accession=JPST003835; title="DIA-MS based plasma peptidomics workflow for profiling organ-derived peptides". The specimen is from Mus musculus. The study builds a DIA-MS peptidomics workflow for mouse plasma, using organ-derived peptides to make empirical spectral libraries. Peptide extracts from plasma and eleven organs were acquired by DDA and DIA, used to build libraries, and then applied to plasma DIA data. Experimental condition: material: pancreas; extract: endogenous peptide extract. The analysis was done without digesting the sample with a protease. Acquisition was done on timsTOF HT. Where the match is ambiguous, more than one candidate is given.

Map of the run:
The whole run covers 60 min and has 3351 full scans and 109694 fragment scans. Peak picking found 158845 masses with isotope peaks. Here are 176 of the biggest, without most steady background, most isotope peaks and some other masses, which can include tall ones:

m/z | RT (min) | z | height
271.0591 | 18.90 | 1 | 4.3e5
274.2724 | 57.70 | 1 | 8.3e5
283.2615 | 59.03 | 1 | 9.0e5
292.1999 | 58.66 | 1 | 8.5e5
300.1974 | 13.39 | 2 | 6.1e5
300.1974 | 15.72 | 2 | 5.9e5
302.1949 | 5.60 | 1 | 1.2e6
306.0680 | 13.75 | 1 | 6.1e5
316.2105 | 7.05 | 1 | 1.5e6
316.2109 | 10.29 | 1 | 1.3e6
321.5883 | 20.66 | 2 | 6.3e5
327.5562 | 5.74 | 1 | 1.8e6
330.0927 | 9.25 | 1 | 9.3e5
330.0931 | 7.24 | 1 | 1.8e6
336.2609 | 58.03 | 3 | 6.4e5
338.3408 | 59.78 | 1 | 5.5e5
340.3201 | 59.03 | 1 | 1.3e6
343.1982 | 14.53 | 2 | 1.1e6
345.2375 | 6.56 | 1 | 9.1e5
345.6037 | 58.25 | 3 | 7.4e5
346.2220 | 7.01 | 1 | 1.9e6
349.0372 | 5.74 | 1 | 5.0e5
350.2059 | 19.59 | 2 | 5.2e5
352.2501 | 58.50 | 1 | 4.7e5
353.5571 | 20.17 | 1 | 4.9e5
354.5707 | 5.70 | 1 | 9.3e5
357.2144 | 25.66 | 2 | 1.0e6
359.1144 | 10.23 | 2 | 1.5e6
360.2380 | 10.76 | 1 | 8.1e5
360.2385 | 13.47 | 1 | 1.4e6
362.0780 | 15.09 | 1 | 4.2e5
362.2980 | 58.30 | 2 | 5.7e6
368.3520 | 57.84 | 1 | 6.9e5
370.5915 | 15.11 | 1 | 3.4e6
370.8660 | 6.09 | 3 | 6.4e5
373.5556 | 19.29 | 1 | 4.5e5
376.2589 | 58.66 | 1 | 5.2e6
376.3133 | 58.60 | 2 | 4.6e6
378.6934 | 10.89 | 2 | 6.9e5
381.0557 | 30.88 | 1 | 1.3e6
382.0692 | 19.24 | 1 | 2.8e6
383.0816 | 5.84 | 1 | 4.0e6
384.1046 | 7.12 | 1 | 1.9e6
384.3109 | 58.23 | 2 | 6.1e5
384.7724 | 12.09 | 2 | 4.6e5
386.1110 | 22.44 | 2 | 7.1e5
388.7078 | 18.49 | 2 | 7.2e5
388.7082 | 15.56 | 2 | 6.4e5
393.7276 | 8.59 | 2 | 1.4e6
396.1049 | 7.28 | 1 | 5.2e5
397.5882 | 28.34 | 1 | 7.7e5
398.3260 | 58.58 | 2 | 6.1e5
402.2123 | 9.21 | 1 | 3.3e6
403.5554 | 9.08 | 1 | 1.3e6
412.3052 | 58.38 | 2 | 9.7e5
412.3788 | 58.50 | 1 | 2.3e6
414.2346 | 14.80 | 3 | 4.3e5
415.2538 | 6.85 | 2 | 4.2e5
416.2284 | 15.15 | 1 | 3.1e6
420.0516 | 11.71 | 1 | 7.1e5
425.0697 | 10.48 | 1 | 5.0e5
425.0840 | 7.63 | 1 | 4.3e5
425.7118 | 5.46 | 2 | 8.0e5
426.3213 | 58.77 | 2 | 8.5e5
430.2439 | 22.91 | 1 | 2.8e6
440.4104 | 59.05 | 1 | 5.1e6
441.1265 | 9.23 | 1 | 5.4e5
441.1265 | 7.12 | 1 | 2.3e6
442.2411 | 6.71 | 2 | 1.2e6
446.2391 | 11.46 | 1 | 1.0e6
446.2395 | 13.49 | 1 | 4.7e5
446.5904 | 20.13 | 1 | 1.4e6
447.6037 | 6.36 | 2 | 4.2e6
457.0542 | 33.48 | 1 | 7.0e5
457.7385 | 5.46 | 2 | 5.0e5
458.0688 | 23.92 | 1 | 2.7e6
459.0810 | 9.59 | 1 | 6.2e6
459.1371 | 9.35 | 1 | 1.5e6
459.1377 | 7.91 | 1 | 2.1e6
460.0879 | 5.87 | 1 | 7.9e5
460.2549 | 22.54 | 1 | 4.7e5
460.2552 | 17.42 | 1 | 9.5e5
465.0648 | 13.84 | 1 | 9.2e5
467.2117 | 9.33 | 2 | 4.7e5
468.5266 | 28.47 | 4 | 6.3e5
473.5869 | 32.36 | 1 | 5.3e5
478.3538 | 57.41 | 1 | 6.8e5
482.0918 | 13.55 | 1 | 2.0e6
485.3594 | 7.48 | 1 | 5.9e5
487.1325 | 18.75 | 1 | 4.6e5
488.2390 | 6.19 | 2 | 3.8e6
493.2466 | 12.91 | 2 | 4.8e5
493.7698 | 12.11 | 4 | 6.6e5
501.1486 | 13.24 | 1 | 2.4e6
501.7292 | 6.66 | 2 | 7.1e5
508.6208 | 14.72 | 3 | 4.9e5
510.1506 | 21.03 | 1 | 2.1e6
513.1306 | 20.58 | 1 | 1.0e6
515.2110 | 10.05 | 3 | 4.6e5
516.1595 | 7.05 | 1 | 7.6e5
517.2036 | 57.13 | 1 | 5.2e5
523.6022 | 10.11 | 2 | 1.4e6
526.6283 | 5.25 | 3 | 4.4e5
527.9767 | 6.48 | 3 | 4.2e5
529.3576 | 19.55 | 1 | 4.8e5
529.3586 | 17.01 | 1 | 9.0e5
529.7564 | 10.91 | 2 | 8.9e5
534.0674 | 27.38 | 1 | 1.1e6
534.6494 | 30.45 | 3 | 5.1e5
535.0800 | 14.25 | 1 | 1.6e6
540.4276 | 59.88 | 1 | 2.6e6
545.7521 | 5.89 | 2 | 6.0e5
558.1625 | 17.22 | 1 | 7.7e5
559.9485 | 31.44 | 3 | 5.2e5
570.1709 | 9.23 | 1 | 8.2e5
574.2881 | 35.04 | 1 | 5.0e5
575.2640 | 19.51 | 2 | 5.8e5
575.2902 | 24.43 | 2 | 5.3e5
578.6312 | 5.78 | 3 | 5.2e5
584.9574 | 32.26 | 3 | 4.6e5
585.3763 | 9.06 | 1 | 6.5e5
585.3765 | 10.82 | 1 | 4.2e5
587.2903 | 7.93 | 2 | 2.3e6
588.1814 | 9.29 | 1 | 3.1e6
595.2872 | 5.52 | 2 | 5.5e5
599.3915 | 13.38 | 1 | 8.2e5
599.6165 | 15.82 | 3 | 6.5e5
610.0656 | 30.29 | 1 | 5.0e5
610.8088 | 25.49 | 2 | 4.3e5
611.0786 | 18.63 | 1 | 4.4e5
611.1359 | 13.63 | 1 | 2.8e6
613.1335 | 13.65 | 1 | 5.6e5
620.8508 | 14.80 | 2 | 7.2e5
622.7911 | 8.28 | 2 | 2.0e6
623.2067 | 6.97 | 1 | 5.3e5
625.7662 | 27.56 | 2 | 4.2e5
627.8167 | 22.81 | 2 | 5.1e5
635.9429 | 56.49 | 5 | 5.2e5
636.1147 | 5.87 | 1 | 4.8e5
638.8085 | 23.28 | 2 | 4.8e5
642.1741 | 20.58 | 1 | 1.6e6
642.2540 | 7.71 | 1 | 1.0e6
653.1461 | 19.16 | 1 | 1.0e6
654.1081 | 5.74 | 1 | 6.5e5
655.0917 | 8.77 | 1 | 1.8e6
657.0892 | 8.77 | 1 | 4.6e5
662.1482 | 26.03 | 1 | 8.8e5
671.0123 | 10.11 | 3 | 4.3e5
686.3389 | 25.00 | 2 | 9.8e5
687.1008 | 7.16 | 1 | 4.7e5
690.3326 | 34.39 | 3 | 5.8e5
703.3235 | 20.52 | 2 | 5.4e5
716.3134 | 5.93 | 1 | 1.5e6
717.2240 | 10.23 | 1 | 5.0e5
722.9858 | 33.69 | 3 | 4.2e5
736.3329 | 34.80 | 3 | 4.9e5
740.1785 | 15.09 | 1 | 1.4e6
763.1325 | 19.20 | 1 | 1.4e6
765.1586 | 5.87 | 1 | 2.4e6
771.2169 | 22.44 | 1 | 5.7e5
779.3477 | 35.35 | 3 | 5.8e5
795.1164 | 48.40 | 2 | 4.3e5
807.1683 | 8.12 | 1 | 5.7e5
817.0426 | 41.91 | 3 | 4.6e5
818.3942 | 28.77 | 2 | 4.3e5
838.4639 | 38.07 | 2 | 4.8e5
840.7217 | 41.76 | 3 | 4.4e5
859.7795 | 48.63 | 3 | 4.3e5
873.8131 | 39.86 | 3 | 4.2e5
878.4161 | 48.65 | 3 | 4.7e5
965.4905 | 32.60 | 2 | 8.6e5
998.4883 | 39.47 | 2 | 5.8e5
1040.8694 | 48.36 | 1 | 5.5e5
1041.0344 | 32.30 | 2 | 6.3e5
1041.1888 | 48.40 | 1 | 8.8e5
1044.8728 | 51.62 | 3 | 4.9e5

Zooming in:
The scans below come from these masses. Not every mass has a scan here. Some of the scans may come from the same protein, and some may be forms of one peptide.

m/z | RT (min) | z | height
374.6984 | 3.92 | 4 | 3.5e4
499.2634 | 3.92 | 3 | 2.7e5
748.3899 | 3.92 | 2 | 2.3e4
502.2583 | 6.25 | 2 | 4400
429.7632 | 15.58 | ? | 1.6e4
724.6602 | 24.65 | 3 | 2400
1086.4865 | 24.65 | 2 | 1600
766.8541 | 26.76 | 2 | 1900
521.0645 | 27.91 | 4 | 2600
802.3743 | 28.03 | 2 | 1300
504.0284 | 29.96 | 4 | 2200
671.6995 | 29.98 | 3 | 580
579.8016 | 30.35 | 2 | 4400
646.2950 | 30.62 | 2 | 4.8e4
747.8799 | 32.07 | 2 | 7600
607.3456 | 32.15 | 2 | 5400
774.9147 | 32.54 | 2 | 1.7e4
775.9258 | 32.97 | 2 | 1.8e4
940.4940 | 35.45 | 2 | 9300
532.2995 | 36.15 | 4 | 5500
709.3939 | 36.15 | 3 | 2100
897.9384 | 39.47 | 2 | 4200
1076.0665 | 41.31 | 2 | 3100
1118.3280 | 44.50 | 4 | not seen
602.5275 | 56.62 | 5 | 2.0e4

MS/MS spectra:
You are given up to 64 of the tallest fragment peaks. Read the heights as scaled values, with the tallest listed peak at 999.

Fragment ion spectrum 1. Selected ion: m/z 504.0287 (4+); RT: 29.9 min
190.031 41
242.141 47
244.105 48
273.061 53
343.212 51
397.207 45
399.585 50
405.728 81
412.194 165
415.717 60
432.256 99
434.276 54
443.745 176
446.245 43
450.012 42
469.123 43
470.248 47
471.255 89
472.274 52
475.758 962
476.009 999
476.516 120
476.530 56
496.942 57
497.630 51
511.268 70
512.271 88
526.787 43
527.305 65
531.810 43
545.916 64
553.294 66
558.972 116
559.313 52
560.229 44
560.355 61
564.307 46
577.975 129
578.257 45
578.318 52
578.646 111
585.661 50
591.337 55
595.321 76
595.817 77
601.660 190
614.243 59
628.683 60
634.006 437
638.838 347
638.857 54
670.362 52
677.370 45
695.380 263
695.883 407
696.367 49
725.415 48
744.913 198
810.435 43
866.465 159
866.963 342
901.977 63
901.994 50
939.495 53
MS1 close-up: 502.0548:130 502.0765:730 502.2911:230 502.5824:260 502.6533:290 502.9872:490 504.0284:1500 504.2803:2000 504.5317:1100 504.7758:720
Peptide matches:
1) LPAGWVLSHLESYKKRE | secure, 99%
Source protein: Cytochrome c oxidase subunit 8A, mitochondrial (Cox8a, Q64445)
Peak labels: 476.01 = y16^4 13C | 475.76 = y16^4 | 634.01 = y16^3 | 695.88 = y11^2 13C | 638.84 = y10^2 | 695.38 = y11^2 | 744.91 = y12^2 | 601.66 = y15^3 | 866.47 = y14^2 | 577.98 = y14^3 | 558.97 = y13^3 | 432.26 = y3 | 405.73 = y6^2 | 595.82 = y9^2 13C | 595.32 = y9^2 | 511.27 = int. PAGWV | 901.98 = y15^2 | 560.36 = y4 | 496.94 = y12^3 | 939.50 = y7 | 470.25 = y7^2 | 397.21 = y6-NH3^2 | 526.79 = y8^2 | 810.44 = y6

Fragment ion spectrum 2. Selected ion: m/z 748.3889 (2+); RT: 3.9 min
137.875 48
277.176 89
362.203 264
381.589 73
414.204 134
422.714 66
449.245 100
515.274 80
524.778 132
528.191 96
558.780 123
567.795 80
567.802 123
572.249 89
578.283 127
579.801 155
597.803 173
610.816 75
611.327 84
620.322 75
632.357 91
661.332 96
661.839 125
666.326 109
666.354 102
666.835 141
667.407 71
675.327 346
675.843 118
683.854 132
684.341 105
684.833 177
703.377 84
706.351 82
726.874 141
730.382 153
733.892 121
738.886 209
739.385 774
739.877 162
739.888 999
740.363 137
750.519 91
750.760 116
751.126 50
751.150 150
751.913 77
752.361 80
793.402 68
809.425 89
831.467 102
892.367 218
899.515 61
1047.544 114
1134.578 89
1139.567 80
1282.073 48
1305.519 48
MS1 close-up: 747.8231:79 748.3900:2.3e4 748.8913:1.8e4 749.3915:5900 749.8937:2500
Peptide matches:
1) SLRASTSKSESSQK | secure, 99%
Source protein: Small ribosomal subunit protein eS6 (Rps6, P62754)
Peak labels: 739.89 = precursor-H2O^2 13C | 739.39 = precursor-H2O^2 | 675.33 = b13^2 | 362.20 = y3 | 739.88 = precursor-NH3^2 | 666.84 = b13-NH3^2 | 578.28 = y5 | 558.78 = b11-H2O^2 | 1047.54 = b10 | 666.33 = b13-H2O^2 | 831.47 = b8 | 1134.58 = b11 | 703.38 = b7 | 515.27 = b10-H2O^2 | 567.80 = b11^2 | 1139.57 = y11 | 793.40 = y7

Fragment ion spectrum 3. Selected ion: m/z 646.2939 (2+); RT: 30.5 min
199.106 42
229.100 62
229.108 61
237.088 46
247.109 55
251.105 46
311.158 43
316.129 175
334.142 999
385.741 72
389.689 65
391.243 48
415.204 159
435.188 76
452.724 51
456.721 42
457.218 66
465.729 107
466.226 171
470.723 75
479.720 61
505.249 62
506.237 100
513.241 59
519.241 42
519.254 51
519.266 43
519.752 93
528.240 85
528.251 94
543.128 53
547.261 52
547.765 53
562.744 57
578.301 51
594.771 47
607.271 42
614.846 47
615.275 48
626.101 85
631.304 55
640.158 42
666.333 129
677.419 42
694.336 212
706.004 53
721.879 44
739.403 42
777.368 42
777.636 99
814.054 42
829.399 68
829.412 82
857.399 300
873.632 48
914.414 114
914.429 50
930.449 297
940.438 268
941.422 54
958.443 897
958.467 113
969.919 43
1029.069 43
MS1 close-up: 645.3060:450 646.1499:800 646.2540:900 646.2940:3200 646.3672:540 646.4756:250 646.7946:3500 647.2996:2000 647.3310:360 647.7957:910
Peptide matches:
1) GERGFFYTPMS | secure, 99%
Source protein: Insulin-2 (Ins2, P01326)
Peak labels: 334.14 = y3 | 958.44 = b8 | 857.40 = b7 | 930.45 = a8 | 940.44 = b8-H2O | 694.34 = b6 | 316.13 = y3-H2O | 666.33 = a6 | 528.25 = b9^2 | 435.19 = y4 | 470.72 = b8-H2O^2 | 829.40 = a7 | 229.10 = int. PM | 479.72 = b8^2 | 941.42 = b8-NH3 | 547.26 = b5 | 237.09 = y2 | 519.27 = a5 | 199.11 = int. TP | 519.24 = b9-H2O^2

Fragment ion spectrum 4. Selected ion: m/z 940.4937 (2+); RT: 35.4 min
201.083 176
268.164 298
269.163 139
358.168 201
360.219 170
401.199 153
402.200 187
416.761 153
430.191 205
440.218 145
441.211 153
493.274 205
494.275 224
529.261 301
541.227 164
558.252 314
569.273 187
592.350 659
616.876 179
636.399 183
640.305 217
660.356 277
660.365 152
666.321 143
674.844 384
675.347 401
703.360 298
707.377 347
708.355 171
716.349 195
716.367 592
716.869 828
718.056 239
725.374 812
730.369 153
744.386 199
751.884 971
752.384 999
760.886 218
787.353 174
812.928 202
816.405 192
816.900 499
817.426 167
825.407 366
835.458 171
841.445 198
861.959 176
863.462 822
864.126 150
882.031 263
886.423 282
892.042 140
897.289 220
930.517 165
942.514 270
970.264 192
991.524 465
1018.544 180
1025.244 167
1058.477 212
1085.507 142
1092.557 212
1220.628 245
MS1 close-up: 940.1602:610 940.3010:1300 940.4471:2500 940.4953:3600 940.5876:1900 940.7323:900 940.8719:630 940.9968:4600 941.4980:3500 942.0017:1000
Peptide matches:
1) GPLPQVDGVQTQQTAEVI | secure, 99%
Source protein: Ensconsin (Map7, O88735)
Peak labels: 863.46 = b9 | 592.35 = b6 | 991.52 = b10 | 707.38 = b7 | 268.16 = b3 | 660.36 = y6 | 1220.63 = b12 | 1092.56 = b11 | 430.19 = int. QTAE | 493.27 = b5 | 360.22 = y3

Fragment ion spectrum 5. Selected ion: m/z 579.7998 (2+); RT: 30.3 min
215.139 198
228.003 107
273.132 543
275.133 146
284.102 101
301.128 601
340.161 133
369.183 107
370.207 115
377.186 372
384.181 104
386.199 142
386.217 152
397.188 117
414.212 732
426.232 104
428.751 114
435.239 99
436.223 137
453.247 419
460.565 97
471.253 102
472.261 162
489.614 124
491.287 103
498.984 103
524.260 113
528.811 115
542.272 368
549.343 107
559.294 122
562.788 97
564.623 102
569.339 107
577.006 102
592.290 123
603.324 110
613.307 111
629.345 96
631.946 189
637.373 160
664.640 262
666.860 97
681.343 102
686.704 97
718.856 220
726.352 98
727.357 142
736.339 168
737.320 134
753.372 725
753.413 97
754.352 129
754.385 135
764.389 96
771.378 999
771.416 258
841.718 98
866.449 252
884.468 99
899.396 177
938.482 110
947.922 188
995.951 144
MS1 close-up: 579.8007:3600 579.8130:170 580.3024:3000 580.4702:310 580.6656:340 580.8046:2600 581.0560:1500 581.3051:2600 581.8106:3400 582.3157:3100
Peptide matches:
1) NWIQQTIAAN | probable, 90%
Source protein: trypsin (Prss3b, Q9CPN9)
Peak labels: 771.38 = b6 | 414.21 = b3 | 753.37 = b6-H2O | 301.13 = b2 | 273.13 = a2 | 542.27 = b4 | 866.45 = b7-H2O | 215.14 = int. TI | 386.22 = a3 | 275.13 = y3 | 754.35 = b6-NH3 | 397.19 = b3-NH3 | 370.21 = y4-H2O | 524.26 = b4-H2O | 938.48 = b8-NH3 | 471.25 = y5-H2O | 284.10 = b2-NH3 | 884.47 = b7

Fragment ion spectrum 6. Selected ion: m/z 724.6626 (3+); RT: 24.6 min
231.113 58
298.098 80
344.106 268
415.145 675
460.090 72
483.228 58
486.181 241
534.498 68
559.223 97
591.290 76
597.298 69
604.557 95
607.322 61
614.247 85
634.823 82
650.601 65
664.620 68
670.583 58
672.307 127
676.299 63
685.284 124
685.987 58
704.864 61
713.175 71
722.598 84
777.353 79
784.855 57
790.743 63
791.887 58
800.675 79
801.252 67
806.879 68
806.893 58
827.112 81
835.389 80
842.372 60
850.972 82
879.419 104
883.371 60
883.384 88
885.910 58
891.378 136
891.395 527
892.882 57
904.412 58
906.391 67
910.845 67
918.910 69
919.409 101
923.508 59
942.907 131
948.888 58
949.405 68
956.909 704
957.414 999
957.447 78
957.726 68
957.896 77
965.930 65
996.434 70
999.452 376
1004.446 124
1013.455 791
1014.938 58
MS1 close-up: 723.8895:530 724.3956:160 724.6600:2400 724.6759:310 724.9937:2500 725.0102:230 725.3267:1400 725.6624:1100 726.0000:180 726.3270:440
Peptide matches:
1) [Acetyl]-GEDAAQAEKFQHPNTDMLQ | probable, 90%
Source protein: Caveolae-associated protein 2 (Cavin2, Q63918)
Peak labels: 957.41 = b17^2 13C | 1013.46 = b18^2 | 956.91 = b17^2 | 415.15 = b4 | 891.40 = b16^2 | 344.11 = b3 | 486.18 = b5 | 672.31 = int. PNTDML | 685.28 = b7 | 1004.45 = b18-H2O^2 | 879.42 = y15^2 | 614.25 = b6 | 835.39 = y14-NH3^2

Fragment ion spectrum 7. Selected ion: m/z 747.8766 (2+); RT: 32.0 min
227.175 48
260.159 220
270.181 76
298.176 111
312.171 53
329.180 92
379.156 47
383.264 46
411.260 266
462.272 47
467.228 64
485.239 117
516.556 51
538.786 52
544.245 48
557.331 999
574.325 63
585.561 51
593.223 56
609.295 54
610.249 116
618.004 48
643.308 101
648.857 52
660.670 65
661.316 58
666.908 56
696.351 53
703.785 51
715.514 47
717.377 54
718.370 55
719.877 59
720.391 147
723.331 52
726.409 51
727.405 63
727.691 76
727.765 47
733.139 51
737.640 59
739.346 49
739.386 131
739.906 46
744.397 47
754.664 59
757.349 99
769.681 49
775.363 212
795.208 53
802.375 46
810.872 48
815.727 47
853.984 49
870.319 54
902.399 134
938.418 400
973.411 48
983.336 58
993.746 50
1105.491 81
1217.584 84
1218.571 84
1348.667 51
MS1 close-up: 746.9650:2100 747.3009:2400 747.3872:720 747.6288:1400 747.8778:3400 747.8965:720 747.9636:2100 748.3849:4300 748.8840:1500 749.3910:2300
Peptide matches:
1) NTLSSGTNYPSLLQ | probable, 90%
Source protein: trypsin (Prss3b, Q9CPN9)
Peak labels: 557.33 = y5 | 938.42 = b9 | 411.26 = int. PSLL | 260.16 = y2 | 775.36 = b8 | 720.39 = y6 | 485.24 = b5-H2O | 298.18 = int. PSL | 643.31 = b7-H2O | 757.35 = b8-H2O | 329.18 = b3 | 1217.58 = b12-H2O | 1218.57 = b12-NH3 | 1105.49 = b11-NH3 | 661.32 = b7 | 1348.67 = b13 | 227.18 = int. LL

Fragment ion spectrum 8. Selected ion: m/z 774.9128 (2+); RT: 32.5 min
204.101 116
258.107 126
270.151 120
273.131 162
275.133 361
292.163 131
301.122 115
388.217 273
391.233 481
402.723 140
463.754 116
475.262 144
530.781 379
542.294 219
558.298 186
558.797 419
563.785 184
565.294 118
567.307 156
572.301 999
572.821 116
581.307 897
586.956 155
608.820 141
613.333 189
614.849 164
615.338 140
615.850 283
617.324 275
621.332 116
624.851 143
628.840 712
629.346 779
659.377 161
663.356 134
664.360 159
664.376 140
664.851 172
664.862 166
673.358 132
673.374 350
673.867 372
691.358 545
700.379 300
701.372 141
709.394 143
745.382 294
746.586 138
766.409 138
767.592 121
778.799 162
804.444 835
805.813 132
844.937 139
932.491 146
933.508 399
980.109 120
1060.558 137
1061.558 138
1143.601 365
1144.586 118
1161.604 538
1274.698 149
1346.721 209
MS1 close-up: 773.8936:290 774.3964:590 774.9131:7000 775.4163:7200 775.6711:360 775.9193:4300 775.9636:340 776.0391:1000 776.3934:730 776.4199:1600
Relative to scan 5, the neutral mass is about 390.23 Da heavier. The peaks in common include scan 5's y3. Shifted by that mass: that scan's b2 to 691.36 (b5 here), b3 to 804.44 (b6 here), b4 to 932.49 (b7 here), b6 to 1161.60 (b9 here), b7 to 1274.70 (b10 here).
Peptide matches:
1) KYVNWIQQTIAAN | secure, 99%
Source protein: trypsin (Prss3b, Q9CPN9)
Peak labels: 572.30 = b9-H2O^2 | 581.31 = b9^2 | 804.44 = b6 | 629.35 = b10-NH3^2 | 628.84 = b10-H2O^2 | 691.36 = b5 | 1161.60 = b9 | 391.23 = b3 | 530.78 = b8^2 | 1143.60 = b9-H2O | 275.13 = y3 | 673.37 = b11^2 | 700.38 = b12-NH3^2 | 745.38 = y7 | 617.32 = y6 | 388.22 = y4 | 664.85 = b11-NH3^2 | 664.86 = b11-H2O^2 13C | 664.36 = b11-H2O^2 | 1274.70 = b10 | 932.49 = b7 | 402.72 = b6^2 | 766.41 = precursor-NH3^2 | 1061.56 = b8 13C | 1060.56 = b8 | 663.36 = a5 | 673.36 = b5-H2O | 292.16 = b2 | 258.11 = y3-NH3 | 1144.59 = b9-NH3 | 204.10 = y2

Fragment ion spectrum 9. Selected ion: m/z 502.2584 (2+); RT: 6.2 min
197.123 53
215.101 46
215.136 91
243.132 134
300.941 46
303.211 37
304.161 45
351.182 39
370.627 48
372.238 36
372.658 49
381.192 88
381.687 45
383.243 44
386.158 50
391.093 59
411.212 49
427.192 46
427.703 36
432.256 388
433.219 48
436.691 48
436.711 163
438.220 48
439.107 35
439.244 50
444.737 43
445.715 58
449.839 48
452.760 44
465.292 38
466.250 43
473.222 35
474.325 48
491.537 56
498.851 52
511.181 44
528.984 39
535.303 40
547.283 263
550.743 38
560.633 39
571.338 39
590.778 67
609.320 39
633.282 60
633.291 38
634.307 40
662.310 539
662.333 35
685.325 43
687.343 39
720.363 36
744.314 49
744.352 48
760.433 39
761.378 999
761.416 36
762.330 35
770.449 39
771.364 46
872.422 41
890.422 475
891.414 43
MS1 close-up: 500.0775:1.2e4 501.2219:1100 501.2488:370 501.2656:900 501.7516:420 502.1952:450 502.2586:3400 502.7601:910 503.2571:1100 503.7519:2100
Peptide matches:
1) IEVDDERK | secure, 99%
Source protein: Small ribosomal subunit protein eS6 (Rps6, P62754)
Peak labels: 761.38 = y6 | 662.31 = y5 | 890.42 = y7 | 432.26 = y3 | 547.28 = y4 | 436.71 = y7-H2O^2 | 243.13 = b2 | 215.14 = a2 | 381.19 = y6^2 | 445.72 = y7^2 | 744.35 = y6-NH3 | 215.10 = int. VD | 303.21 = y2

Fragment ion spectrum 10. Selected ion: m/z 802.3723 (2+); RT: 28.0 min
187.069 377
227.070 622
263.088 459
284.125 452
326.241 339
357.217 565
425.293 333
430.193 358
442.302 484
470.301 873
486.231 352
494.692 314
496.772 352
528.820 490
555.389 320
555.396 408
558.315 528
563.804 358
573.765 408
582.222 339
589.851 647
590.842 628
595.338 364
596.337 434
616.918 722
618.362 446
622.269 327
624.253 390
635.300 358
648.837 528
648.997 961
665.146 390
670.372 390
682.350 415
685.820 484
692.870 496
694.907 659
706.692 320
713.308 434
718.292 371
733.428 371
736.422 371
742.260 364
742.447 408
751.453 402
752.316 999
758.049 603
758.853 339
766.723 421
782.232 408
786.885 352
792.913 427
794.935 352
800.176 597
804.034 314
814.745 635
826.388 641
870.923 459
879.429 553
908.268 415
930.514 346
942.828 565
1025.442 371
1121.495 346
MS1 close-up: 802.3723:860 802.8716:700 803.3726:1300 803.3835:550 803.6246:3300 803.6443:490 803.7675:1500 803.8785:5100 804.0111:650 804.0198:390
Peptide matches:
1) AATLLLQGEEEGEED | uncertain, 60%
2) something unlisted | uncertain, 40%
Source protein: Transcriptional activator protein Pur-alpha (Pura, P42669), if the peptide is right
Peak labels: 470.30 = b5 | 357.22 = b4 | 442.30 = a5 | 263.09 = y2

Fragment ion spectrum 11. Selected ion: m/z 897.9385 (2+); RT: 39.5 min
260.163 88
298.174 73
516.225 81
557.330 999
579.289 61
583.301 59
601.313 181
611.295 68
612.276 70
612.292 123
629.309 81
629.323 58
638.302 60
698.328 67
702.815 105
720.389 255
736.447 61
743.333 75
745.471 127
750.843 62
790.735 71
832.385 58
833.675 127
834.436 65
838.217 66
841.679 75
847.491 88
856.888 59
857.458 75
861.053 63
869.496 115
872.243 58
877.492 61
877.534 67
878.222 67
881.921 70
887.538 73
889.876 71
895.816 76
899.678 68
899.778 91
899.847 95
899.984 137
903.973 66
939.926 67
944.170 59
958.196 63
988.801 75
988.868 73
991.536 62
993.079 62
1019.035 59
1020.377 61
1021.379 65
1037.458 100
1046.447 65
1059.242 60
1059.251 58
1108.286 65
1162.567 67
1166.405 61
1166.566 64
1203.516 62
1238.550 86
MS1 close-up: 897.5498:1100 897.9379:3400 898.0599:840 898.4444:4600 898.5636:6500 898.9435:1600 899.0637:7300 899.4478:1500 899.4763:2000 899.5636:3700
Against scan 7, this peptide measures about 300.12 Da heavier. Recurring here: that scan's y2, y5 and y6. Shifted by that mass: that scan's b3 to 629.31 (b6 here), b9 to 1238.55 (b12 here).
Peptide matches:
1) GWGNTLSSGTNYPSLLQ | probable, 90%
Source protein: trypsin (Prss3b, Q9CPN9)
Peak labels: 557.33 = y5 | 720.39 = y6 | 601.31 = a6 | 260.16 = y2 | 1238.55 = b12 | 516.23 = b5 | 629.31 = b6 | 612.28 = b6-NH3 | 611.30 = b6-H2O | 698.33 = b7-H2O | 834.44 = y7 | 1166.57 = y11

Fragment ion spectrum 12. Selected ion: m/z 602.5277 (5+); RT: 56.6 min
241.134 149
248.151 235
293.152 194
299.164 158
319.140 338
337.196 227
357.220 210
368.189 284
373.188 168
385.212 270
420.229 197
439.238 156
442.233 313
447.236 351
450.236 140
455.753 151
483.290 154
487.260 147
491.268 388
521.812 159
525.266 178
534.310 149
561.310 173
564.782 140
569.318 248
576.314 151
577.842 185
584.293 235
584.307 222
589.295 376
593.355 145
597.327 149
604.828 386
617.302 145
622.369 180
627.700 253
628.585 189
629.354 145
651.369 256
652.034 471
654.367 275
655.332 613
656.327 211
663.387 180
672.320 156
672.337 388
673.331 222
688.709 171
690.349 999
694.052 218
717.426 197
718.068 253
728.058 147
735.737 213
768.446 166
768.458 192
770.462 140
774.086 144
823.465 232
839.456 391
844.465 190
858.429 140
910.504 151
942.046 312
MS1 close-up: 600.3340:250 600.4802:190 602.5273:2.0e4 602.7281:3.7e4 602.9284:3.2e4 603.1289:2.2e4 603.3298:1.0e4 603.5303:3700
Peptide matches: unidentified

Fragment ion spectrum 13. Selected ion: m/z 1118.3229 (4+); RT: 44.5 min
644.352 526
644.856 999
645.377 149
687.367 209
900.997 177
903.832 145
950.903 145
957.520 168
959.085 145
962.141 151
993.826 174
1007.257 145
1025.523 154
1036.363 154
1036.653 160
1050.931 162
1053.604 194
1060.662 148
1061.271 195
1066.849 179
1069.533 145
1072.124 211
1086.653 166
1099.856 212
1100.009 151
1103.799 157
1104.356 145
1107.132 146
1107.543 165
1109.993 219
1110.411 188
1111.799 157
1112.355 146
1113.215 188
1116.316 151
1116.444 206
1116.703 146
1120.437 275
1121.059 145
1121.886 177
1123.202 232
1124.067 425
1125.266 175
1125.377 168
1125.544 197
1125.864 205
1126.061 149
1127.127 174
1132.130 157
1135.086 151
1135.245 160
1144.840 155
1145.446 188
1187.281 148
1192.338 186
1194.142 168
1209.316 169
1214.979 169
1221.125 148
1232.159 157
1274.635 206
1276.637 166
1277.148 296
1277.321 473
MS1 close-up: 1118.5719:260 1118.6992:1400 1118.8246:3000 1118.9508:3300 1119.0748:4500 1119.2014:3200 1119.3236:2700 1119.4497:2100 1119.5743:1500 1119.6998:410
Peptide matches: unassigned

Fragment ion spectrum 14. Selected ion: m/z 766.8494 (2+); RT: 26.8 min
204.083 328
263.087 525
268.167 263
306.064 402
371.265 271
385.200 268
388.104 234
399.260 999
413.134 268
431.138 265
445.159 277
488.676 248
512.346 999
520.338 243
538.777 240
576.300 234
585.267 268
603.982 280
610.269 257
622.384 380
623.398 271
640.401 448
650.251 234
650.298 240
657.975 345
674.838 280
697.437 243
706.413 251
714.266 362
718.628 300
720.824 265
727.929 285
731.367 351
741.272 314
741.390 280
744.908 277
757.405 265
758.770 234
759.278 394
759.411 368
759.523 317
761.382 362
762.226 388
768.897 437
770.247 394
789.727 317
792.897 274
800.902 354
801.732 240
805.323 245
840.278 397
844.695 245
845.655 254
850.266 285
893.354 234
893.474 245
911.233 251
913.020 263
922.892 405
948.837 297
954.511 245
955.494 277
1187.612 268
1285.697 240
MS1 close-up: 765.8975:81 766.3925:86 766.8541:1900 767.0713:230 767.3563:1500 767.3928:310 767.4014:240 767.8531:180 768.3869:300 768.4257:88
Peptide matches:
1) ATLLLQGEEEGEED | probable, 90%
Source protein: Transcriptional activator protein Pur-alpha (Pura, P42669)
Peak labels: 399.26 = b4 | 512.35 = b5 | 263.09 = y2 | 640.40 = b6 | 622.38 = b6-H2O | 445.16 = int. GEEE | 955.49 = b9 | 371.27 = a4 | 431.14 = y4-H2O | 268.17 = b3-H2O | 697.44 = b7

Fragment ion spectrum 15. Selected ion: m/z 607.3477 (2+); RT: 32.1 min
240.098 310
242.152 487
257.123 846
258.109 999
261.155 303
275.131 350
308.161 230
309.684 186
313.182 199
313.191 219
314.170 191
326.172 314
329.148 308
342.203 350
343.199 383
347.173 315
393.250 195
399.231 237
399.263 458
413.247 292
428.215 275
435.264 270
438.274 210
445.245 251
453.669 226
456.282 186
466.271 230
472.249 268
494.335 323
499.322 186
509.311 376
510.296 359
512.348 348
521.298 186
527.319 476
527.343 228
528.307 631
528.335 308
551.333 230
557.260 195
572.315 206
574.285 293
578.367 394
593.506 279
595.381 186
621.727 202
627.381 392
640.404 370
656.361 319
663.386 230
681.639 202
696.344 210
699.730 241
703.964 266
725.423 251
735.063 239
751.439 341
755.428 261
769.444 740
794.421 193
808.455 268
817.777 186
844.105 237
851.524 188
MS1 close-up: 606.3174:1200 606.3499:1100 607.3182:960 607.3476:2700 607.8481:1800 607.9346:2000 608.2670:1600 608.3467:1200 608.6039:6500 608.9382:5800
Peptide matches:
1) LQTLALEVAQQ | secure, 99%
Source protein: Insulin-2 (Ins2, P01326)
Peak labels: 258.11 = y2-NH3 | 257.12 = y2-H2O | 769.44 = b7 | 242.15 = b2 | 527.32 = b5 | 399.26 = int. TLAL | 343.20 = b3 | 509.31 = b5-H2O | 640.40 = b6 | 510.30 = b5-NH3 | 342.20 = int. LEV | 751.44 = b7-H2O | 326.17 = b3-NH3 | 329.15 = y3-NH3 | 574.29 = y5 | 428.22 = y4-NH3 | 445.25 = y4 | 438.27 = b4-H2O | 557.26 = y5-NH3 | 314.17 = int. ALE | 456.28 = b4 | 499.32 = a5

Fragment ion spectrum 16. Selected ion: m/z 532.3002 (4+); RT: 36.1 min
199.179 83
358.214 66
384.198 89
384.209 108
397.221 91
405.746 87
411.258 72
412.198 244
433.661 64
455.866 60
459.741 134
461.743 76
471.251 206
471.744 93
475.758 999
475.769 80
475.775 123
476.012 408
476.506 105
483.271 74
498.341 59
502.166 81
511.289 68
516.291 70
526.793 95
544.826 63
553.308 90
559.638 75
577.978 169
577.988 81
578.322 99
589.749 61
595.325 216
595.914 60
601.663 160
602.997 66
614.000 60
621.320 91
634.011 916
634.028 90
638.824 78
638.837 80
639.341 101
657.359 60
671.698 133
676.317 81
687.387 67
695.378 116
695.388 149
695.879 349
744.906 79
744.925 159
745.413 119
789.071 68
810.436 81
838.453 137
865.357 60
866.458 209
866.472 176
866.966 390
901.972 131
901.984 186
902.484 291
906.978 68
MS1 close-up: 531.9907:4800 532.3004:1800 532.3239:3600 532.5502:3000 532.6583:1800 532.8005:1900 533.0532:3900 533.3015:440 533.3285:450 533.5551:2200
Against scan 1, this peptide measures about 113.09 Da heavier. The peaks in common include scan 1's y11^2, y12^2, y14^2, y14^3, y15^2, y15^3, y16^3 and y16^4.
Peptide matches:
1) LLPAGWVLSHLESYKKRE | secure, 99%
Source protein: Cytochrome c oxidase subunit 8A, mitochondrial (Cox8a, Q64445)
Peak labels: 475.76 = y16^4 | 634.01 = y16^3 | 476.01 = y16^4 13C | 866.97 = y14^2 13C | 902.48 = y15^2 13C | 412.20 = int. PAGW | 595.33 = y9^2 | 866.46 = y14^2 | 901.98 = y15^2 | 577.98 = y14^3 | 601.66 = y15^3 | 671.70 = y17^3 | 745.41 = y12^2 13C | 695.38 = y11^2 | 639.34 = y10^2 13C | 526.79 = y8^2 | 397.22 = y9^3 | 199.18 = a2 | 810.44 = y6 | 638.84 = y10^2 | 744.91 = y12^2 | 461.74 = y7-NH3^2

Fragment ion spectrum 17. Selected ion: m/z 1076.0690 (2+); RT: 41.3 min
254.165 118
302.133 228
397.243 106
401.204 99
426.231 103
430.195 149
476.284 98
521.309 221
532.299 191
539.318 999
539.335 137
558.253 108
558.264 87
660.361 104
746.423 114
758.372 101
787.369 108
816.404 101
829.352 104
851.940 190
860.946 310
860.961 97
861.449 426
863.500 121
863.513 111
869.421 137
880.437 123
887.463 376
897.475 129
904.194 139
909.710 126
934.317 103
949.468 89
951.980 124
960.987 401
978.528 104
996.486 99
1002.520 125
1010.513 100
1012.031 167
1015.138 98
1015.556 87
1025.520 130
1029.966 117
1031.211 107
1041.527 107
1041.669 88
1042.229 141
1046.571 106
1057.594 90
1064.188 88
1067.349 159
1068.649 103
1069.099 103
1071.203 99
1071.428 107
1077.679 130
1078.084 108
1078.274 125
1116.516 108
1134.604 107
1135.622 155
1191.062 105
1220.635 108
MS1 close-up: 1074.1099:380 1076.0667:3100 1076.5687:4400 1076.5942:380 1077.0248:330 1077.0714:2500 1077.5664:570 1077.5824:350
Compared with scan 4, this peptide measures about 271.15 Da heavier. The peaks in common include scan 4's y6. Shifted by that mass: that scan's b3 to 539.32 (b6 here), b6 to 863.50 (b9 here), b7 to 978.53 (b10 here), b9 to 1134.60 (b12 here).
Peptide matches:
1) GTLGPLPQVDGVQTQQTAEVI | probable, 90%
Source protein: Ensconsin (Map7, O88735)
Peak labels: 539.32 = b6 | 302.13 = int. TAE | 521.31 = b6-H2O | 532.30 = y5 | 430.20 = int. QTAE | 863.50 = b9 | 746.42 = b8-H2O | 1134.60 = b12 | 660.36 = y6 | 978.53 = b10 | 426.23 = b5 | 401.20 = int. TAEV

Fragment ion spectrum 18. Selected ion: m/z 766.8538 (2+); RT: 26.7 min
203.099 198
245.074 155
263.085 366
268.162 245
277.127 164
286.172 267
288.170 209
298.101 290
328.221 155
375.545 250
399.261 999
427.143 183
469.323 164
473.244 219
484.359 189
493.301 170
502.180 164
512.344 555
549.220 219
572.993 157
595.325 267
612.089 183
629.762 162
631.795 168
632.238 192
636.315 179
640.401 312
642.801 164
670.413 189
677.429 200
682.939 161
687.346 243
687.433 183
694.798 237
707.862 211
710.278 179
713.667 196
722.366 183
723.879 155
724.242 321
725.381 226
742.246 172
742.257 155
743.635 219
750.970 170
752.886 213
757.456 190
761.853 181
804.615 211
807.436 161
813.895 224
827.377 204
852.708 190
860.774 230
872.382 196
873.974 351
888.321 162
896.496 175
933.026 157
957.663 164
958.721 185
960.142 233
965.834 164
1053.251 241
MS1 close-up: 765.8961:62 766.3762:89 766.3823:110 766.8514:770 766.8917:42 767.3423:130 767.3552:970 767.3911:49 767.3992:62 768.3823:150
Same precursor as scan 14 and at about the same time. Shared peaks include scan 14's b4, b5, b6 and y2.
Peptide matches:
1) ATLLLQGEEEGEED | probable, 90%
Source protein: Transcriptional activator protein Pur-alpha (Pura, P42669)
Peak labels: 399.26 = b4 | 512.34 = b5 | 263.09 = y2 | 640.40 = b6 | 286.17 = b3 | 268.16 = b3-H2O | 245.07 = y2-H2O | 328.22 = int. TLL

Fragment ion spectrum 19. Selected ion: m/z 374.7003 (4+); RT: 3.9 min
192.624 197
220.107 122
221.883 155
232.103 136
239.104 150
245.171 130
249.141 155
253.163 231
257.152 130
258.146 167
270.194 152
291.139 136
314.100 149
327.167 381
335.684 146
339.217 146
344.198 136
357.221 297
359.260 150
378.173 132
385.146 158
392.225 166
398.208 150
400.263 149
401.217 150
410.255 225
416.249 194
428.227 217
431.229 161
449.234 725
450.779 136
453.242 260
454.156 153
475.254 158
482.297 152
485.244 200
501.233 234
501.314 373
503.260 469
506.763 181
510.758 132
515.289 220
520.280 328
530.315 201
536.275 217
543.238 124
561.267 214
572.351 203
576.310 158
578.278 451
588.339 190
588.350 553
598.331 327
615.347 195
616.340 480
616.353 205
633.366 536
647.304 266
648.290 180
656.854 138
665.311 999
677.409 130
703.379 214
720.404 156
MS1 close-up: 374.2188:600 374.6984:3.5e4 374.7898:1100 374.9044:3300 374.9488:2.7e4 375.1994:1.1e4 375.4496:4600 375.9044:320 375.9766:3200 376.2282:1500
Peptide matches:
1) SLRASTSKSESSQK | secure, 99%
Source protein: Small ribosomal subunit protein eS6 (Rps6, P62754)
Peak labels: 665.31 = y6 | 449.23 = y4 | 616.34 = b6 | 578.28 = y5 | 598.33 = b6-H2O | 357.22 = b3 | 647.30 = y6-H2O | 410.26 = b4-H2O | 515.29 = b5 | 561.27 = y11-H2O^2 | 703.38 = b7 | 648.29 = y6-NH3 | 258.15 = b5^2 | 431.23 = y4-H2O | 249.14 = b5-H2O^2 | 339.22 = b3-H2O | 344.20 = y3-H2O

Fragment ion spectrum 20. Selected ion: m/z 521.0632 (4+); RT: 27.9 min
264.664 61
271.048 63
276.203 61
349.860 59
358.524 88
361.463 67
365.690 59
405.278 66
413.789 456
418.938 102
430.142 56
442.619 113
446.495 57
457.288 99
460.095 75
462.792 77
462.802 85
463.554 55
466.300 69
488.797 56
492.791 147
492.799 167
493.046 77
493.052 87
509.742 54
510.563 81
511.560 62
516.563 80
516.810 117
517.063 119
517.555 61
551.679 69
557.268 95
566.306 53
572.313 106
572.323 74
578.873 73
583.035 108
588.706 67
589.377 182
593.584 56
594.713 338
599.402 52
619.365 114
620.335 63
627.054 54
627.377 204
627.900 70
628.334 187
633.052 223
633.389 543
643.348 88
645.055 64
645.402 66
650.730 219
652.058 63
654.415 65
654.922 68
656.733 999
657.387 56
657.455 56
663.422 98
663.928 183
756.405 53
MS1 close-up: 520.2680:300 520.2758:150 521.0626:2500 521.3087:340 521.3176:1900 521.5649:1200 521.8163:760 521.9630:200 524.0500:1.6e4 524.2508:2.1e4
Peptide matches:
1) [Acetyl]-AADTRAKAVTLDLRRRLL | probable, 90%
Source protein: 5-phosphohydroxy-L-lysine phospho-lyase (Phykpl, Q8R1K4)
Peak labels: 656.73 = y17^3 | 413.79 = y6^2 | 594.71 = y15^3 | 633.05 = y16^3 | 628.33 = b12^2 | 492.80 = y17^4 | 517.06 = precursor-NH3^4 13C | 516.81 = precursor-NH3^4 | 442.62 = y11^3 | 418.94 = y10^3 | 457.29 = int. TRAK | 663.42 = y11^2 | 557.27 = b5 | 493.05 = y17^4 13C | 516.56 = precursor-H2O^4 | 493.05 = y17^4 13C | 462.79 = y7-NH3^2 | 627.90 = y10^2 | 654.92 = y11-H2O^2 13C | 405.28 = y6-NH3^2 | 654.42 = y11-H2O^2 | 756.41 = b7

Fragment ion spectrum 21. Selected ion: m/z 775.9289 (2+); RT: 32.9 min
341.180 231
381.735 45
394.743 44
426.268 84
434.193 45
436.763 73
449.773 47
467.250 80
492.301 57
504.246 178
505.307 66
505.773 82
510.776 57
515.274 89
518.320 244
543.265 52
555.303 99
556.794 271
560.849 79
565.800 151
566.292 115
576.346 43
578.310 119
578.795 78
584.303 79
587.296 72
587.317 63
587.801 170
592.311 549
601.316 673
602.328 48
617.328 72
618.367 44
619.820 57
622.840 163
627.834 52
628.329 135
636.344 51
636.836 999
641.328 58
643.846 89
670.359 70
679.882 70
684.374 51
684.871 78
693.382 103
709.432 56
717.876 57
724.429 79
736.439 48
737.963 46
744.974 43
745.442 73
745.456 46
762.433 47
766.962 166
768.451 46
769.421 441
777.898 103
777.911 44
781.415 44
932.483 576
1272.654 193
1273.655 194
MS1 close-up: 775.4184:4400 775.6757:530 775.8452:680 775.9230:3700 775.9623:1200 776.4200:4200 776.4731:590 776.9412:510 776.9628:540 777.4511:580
Peptide matches: unidentified

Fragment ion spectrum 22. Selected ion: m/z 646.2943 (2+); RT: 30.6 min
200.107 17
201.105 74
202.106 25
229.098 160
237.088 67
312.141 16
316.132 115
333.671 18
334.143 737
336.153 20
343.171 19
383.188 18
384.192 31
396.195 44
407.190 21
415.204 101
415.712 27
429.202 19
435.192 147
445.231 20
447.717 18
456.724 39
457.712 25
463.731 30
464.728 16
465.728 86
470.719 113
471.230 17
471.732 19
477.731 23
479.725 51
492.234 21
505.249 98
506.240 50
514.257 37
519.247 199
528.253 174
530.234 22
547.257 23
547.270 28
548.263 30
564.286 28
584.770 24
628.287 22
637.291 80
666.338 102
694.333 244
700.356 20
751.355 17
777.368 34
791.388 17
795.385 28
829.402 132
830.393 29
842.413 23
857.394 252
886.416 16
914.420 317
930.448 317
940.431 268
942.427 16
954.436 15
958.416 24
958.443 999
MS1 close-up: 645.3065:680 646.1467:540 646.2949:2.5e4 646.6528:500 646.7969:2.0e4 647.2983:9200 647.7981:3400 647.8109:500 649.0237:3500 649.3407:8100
Same precursor as scan 3 and at about the same time. Shared peaks include scan 3's b6, b7, b8, b8^2, b9^2, y2, y3 and y4.
Peptide matches:
1) GERGFFYTPMS | secure, 99%
Source protein: Insulin-2 (Ins2, P01326)
Peak labels: 958.44 = b8 | 334.14 = y3 | 930.45 = a8 | 940.43 = b8-H2O | 857.39 = b7 | 694.33 = b6 | 519.25 = b9-H2O^2 | 528.25 = b9^2 | 229.10 = int. PM | 435.19 = y4 | 829.40 = a7 | 316.13 = y3-H2O | 470.72 = b8-H2O^2 | 666.34 = a6 | 637.29 = precursor-H2O^2 | 201.11 = int. PM-CO | 237.09 = y2 | 479.73 = b8^2 | 202.11 = int. PM-CO 13C | 584.77 = b10-H2O^2 | 547.26 = b5 | 530.23 = b5-NH3 | 429.20 = b7^2 | 343.17 = b3

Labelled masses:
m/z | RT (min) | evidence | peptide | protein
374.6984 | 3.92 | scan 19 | SLRASTSKSESSQK | Rps6
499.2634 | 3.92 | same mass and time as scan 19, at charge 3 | SLRASTSKSESSQK | Rps6
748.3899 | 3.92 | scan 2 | SLRASTSKSESSQK | Rps6
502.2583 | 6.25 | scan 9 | IEVDDERK | Rps6
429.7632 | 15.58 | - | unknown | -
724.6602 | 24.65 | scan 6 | [Acetyl]-GEDAAQAEKFQHPNTDMLQ | Cavin2
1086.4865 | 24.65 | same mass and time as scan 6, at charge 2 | [Acetyl]-GEDAAQAEKFQHPNTDMLQ | Cavin2
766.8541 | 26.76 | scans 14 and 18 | ATLLLQGEEEGEED | Pura
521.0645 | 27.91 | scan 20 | [Acetyl]-AADTRAKAVTLDLRRRLL | Phykpl
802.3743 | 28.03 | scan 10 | AATLLLQGEEEGEED (uncertain) | Pura, if the peptide is right
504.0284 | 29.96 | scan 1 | LPAGWVLSHLESYKKRE | Cox8a
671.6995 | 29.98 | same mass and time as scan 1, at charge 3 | LPAGWVLSHLESYKKRE | Cox8a
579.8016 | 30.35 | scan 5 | NWIQQTIAAN | Prss3b
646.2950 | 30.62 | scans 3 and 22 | GERGFFYTPMS | Ins2
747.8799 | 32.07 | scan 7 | NTLSSGTNYPSLLQ | Prss3b
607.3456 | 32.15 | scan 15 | LQTLALEVAQQ | Ins2
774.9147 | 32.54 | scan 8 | KYVNWIQQTIAAN | Prss3b
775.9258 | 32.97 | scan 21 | unknown | -
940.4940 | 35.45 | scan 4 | GPLPQVDGVQTQQTAEVI | Map7
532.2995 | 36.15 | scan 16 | LLPAGWVLSHLESYKKRE | Cox8a
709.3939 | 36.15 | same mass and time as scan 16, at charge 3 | LLPAGWVLSHLESYKKRE | Cox8a
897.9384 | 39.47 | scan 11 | GWGNTLSSGTNYPSLLQ | Prss3b
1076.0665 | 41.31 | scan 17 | GTLGPLPQVDGVQTQQTAEVI | Map7
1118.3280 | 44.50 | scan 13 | unknown | -
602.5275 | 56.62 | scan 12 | unknown | -

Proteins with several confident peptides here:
- Scans 1 and 16: 2 peptides of Cytochrome c oxidase subunit 8A, mitochondrial (Cox8a, Q64445). These scans cover residues 52-69 of its 69 residues.
- Scans 2, 9 and 19: 2 peptides of Small ribosomal subunit protein eS6 (Rps6, P62754). These scans cover residues 16-23 and 236-249 of its 249 residues.
- Scans 3, 15 and 22: 2 peptides of Insulin-2 (Ins2, P01326). These scans cover residues 44-54 and 77-87 of its 110 residues.
- Scans 4 and 17: 2 peptides of Ensconsin (Map7, O88735). These scans cover residues 710-730 of its 730 residues.
- Scans 5, 7, 8 and 11: 4 peptides of trypsin (Prss3b, Q9CPN9). These scans cover residues 144-160 and 235-247 of its 247 residues.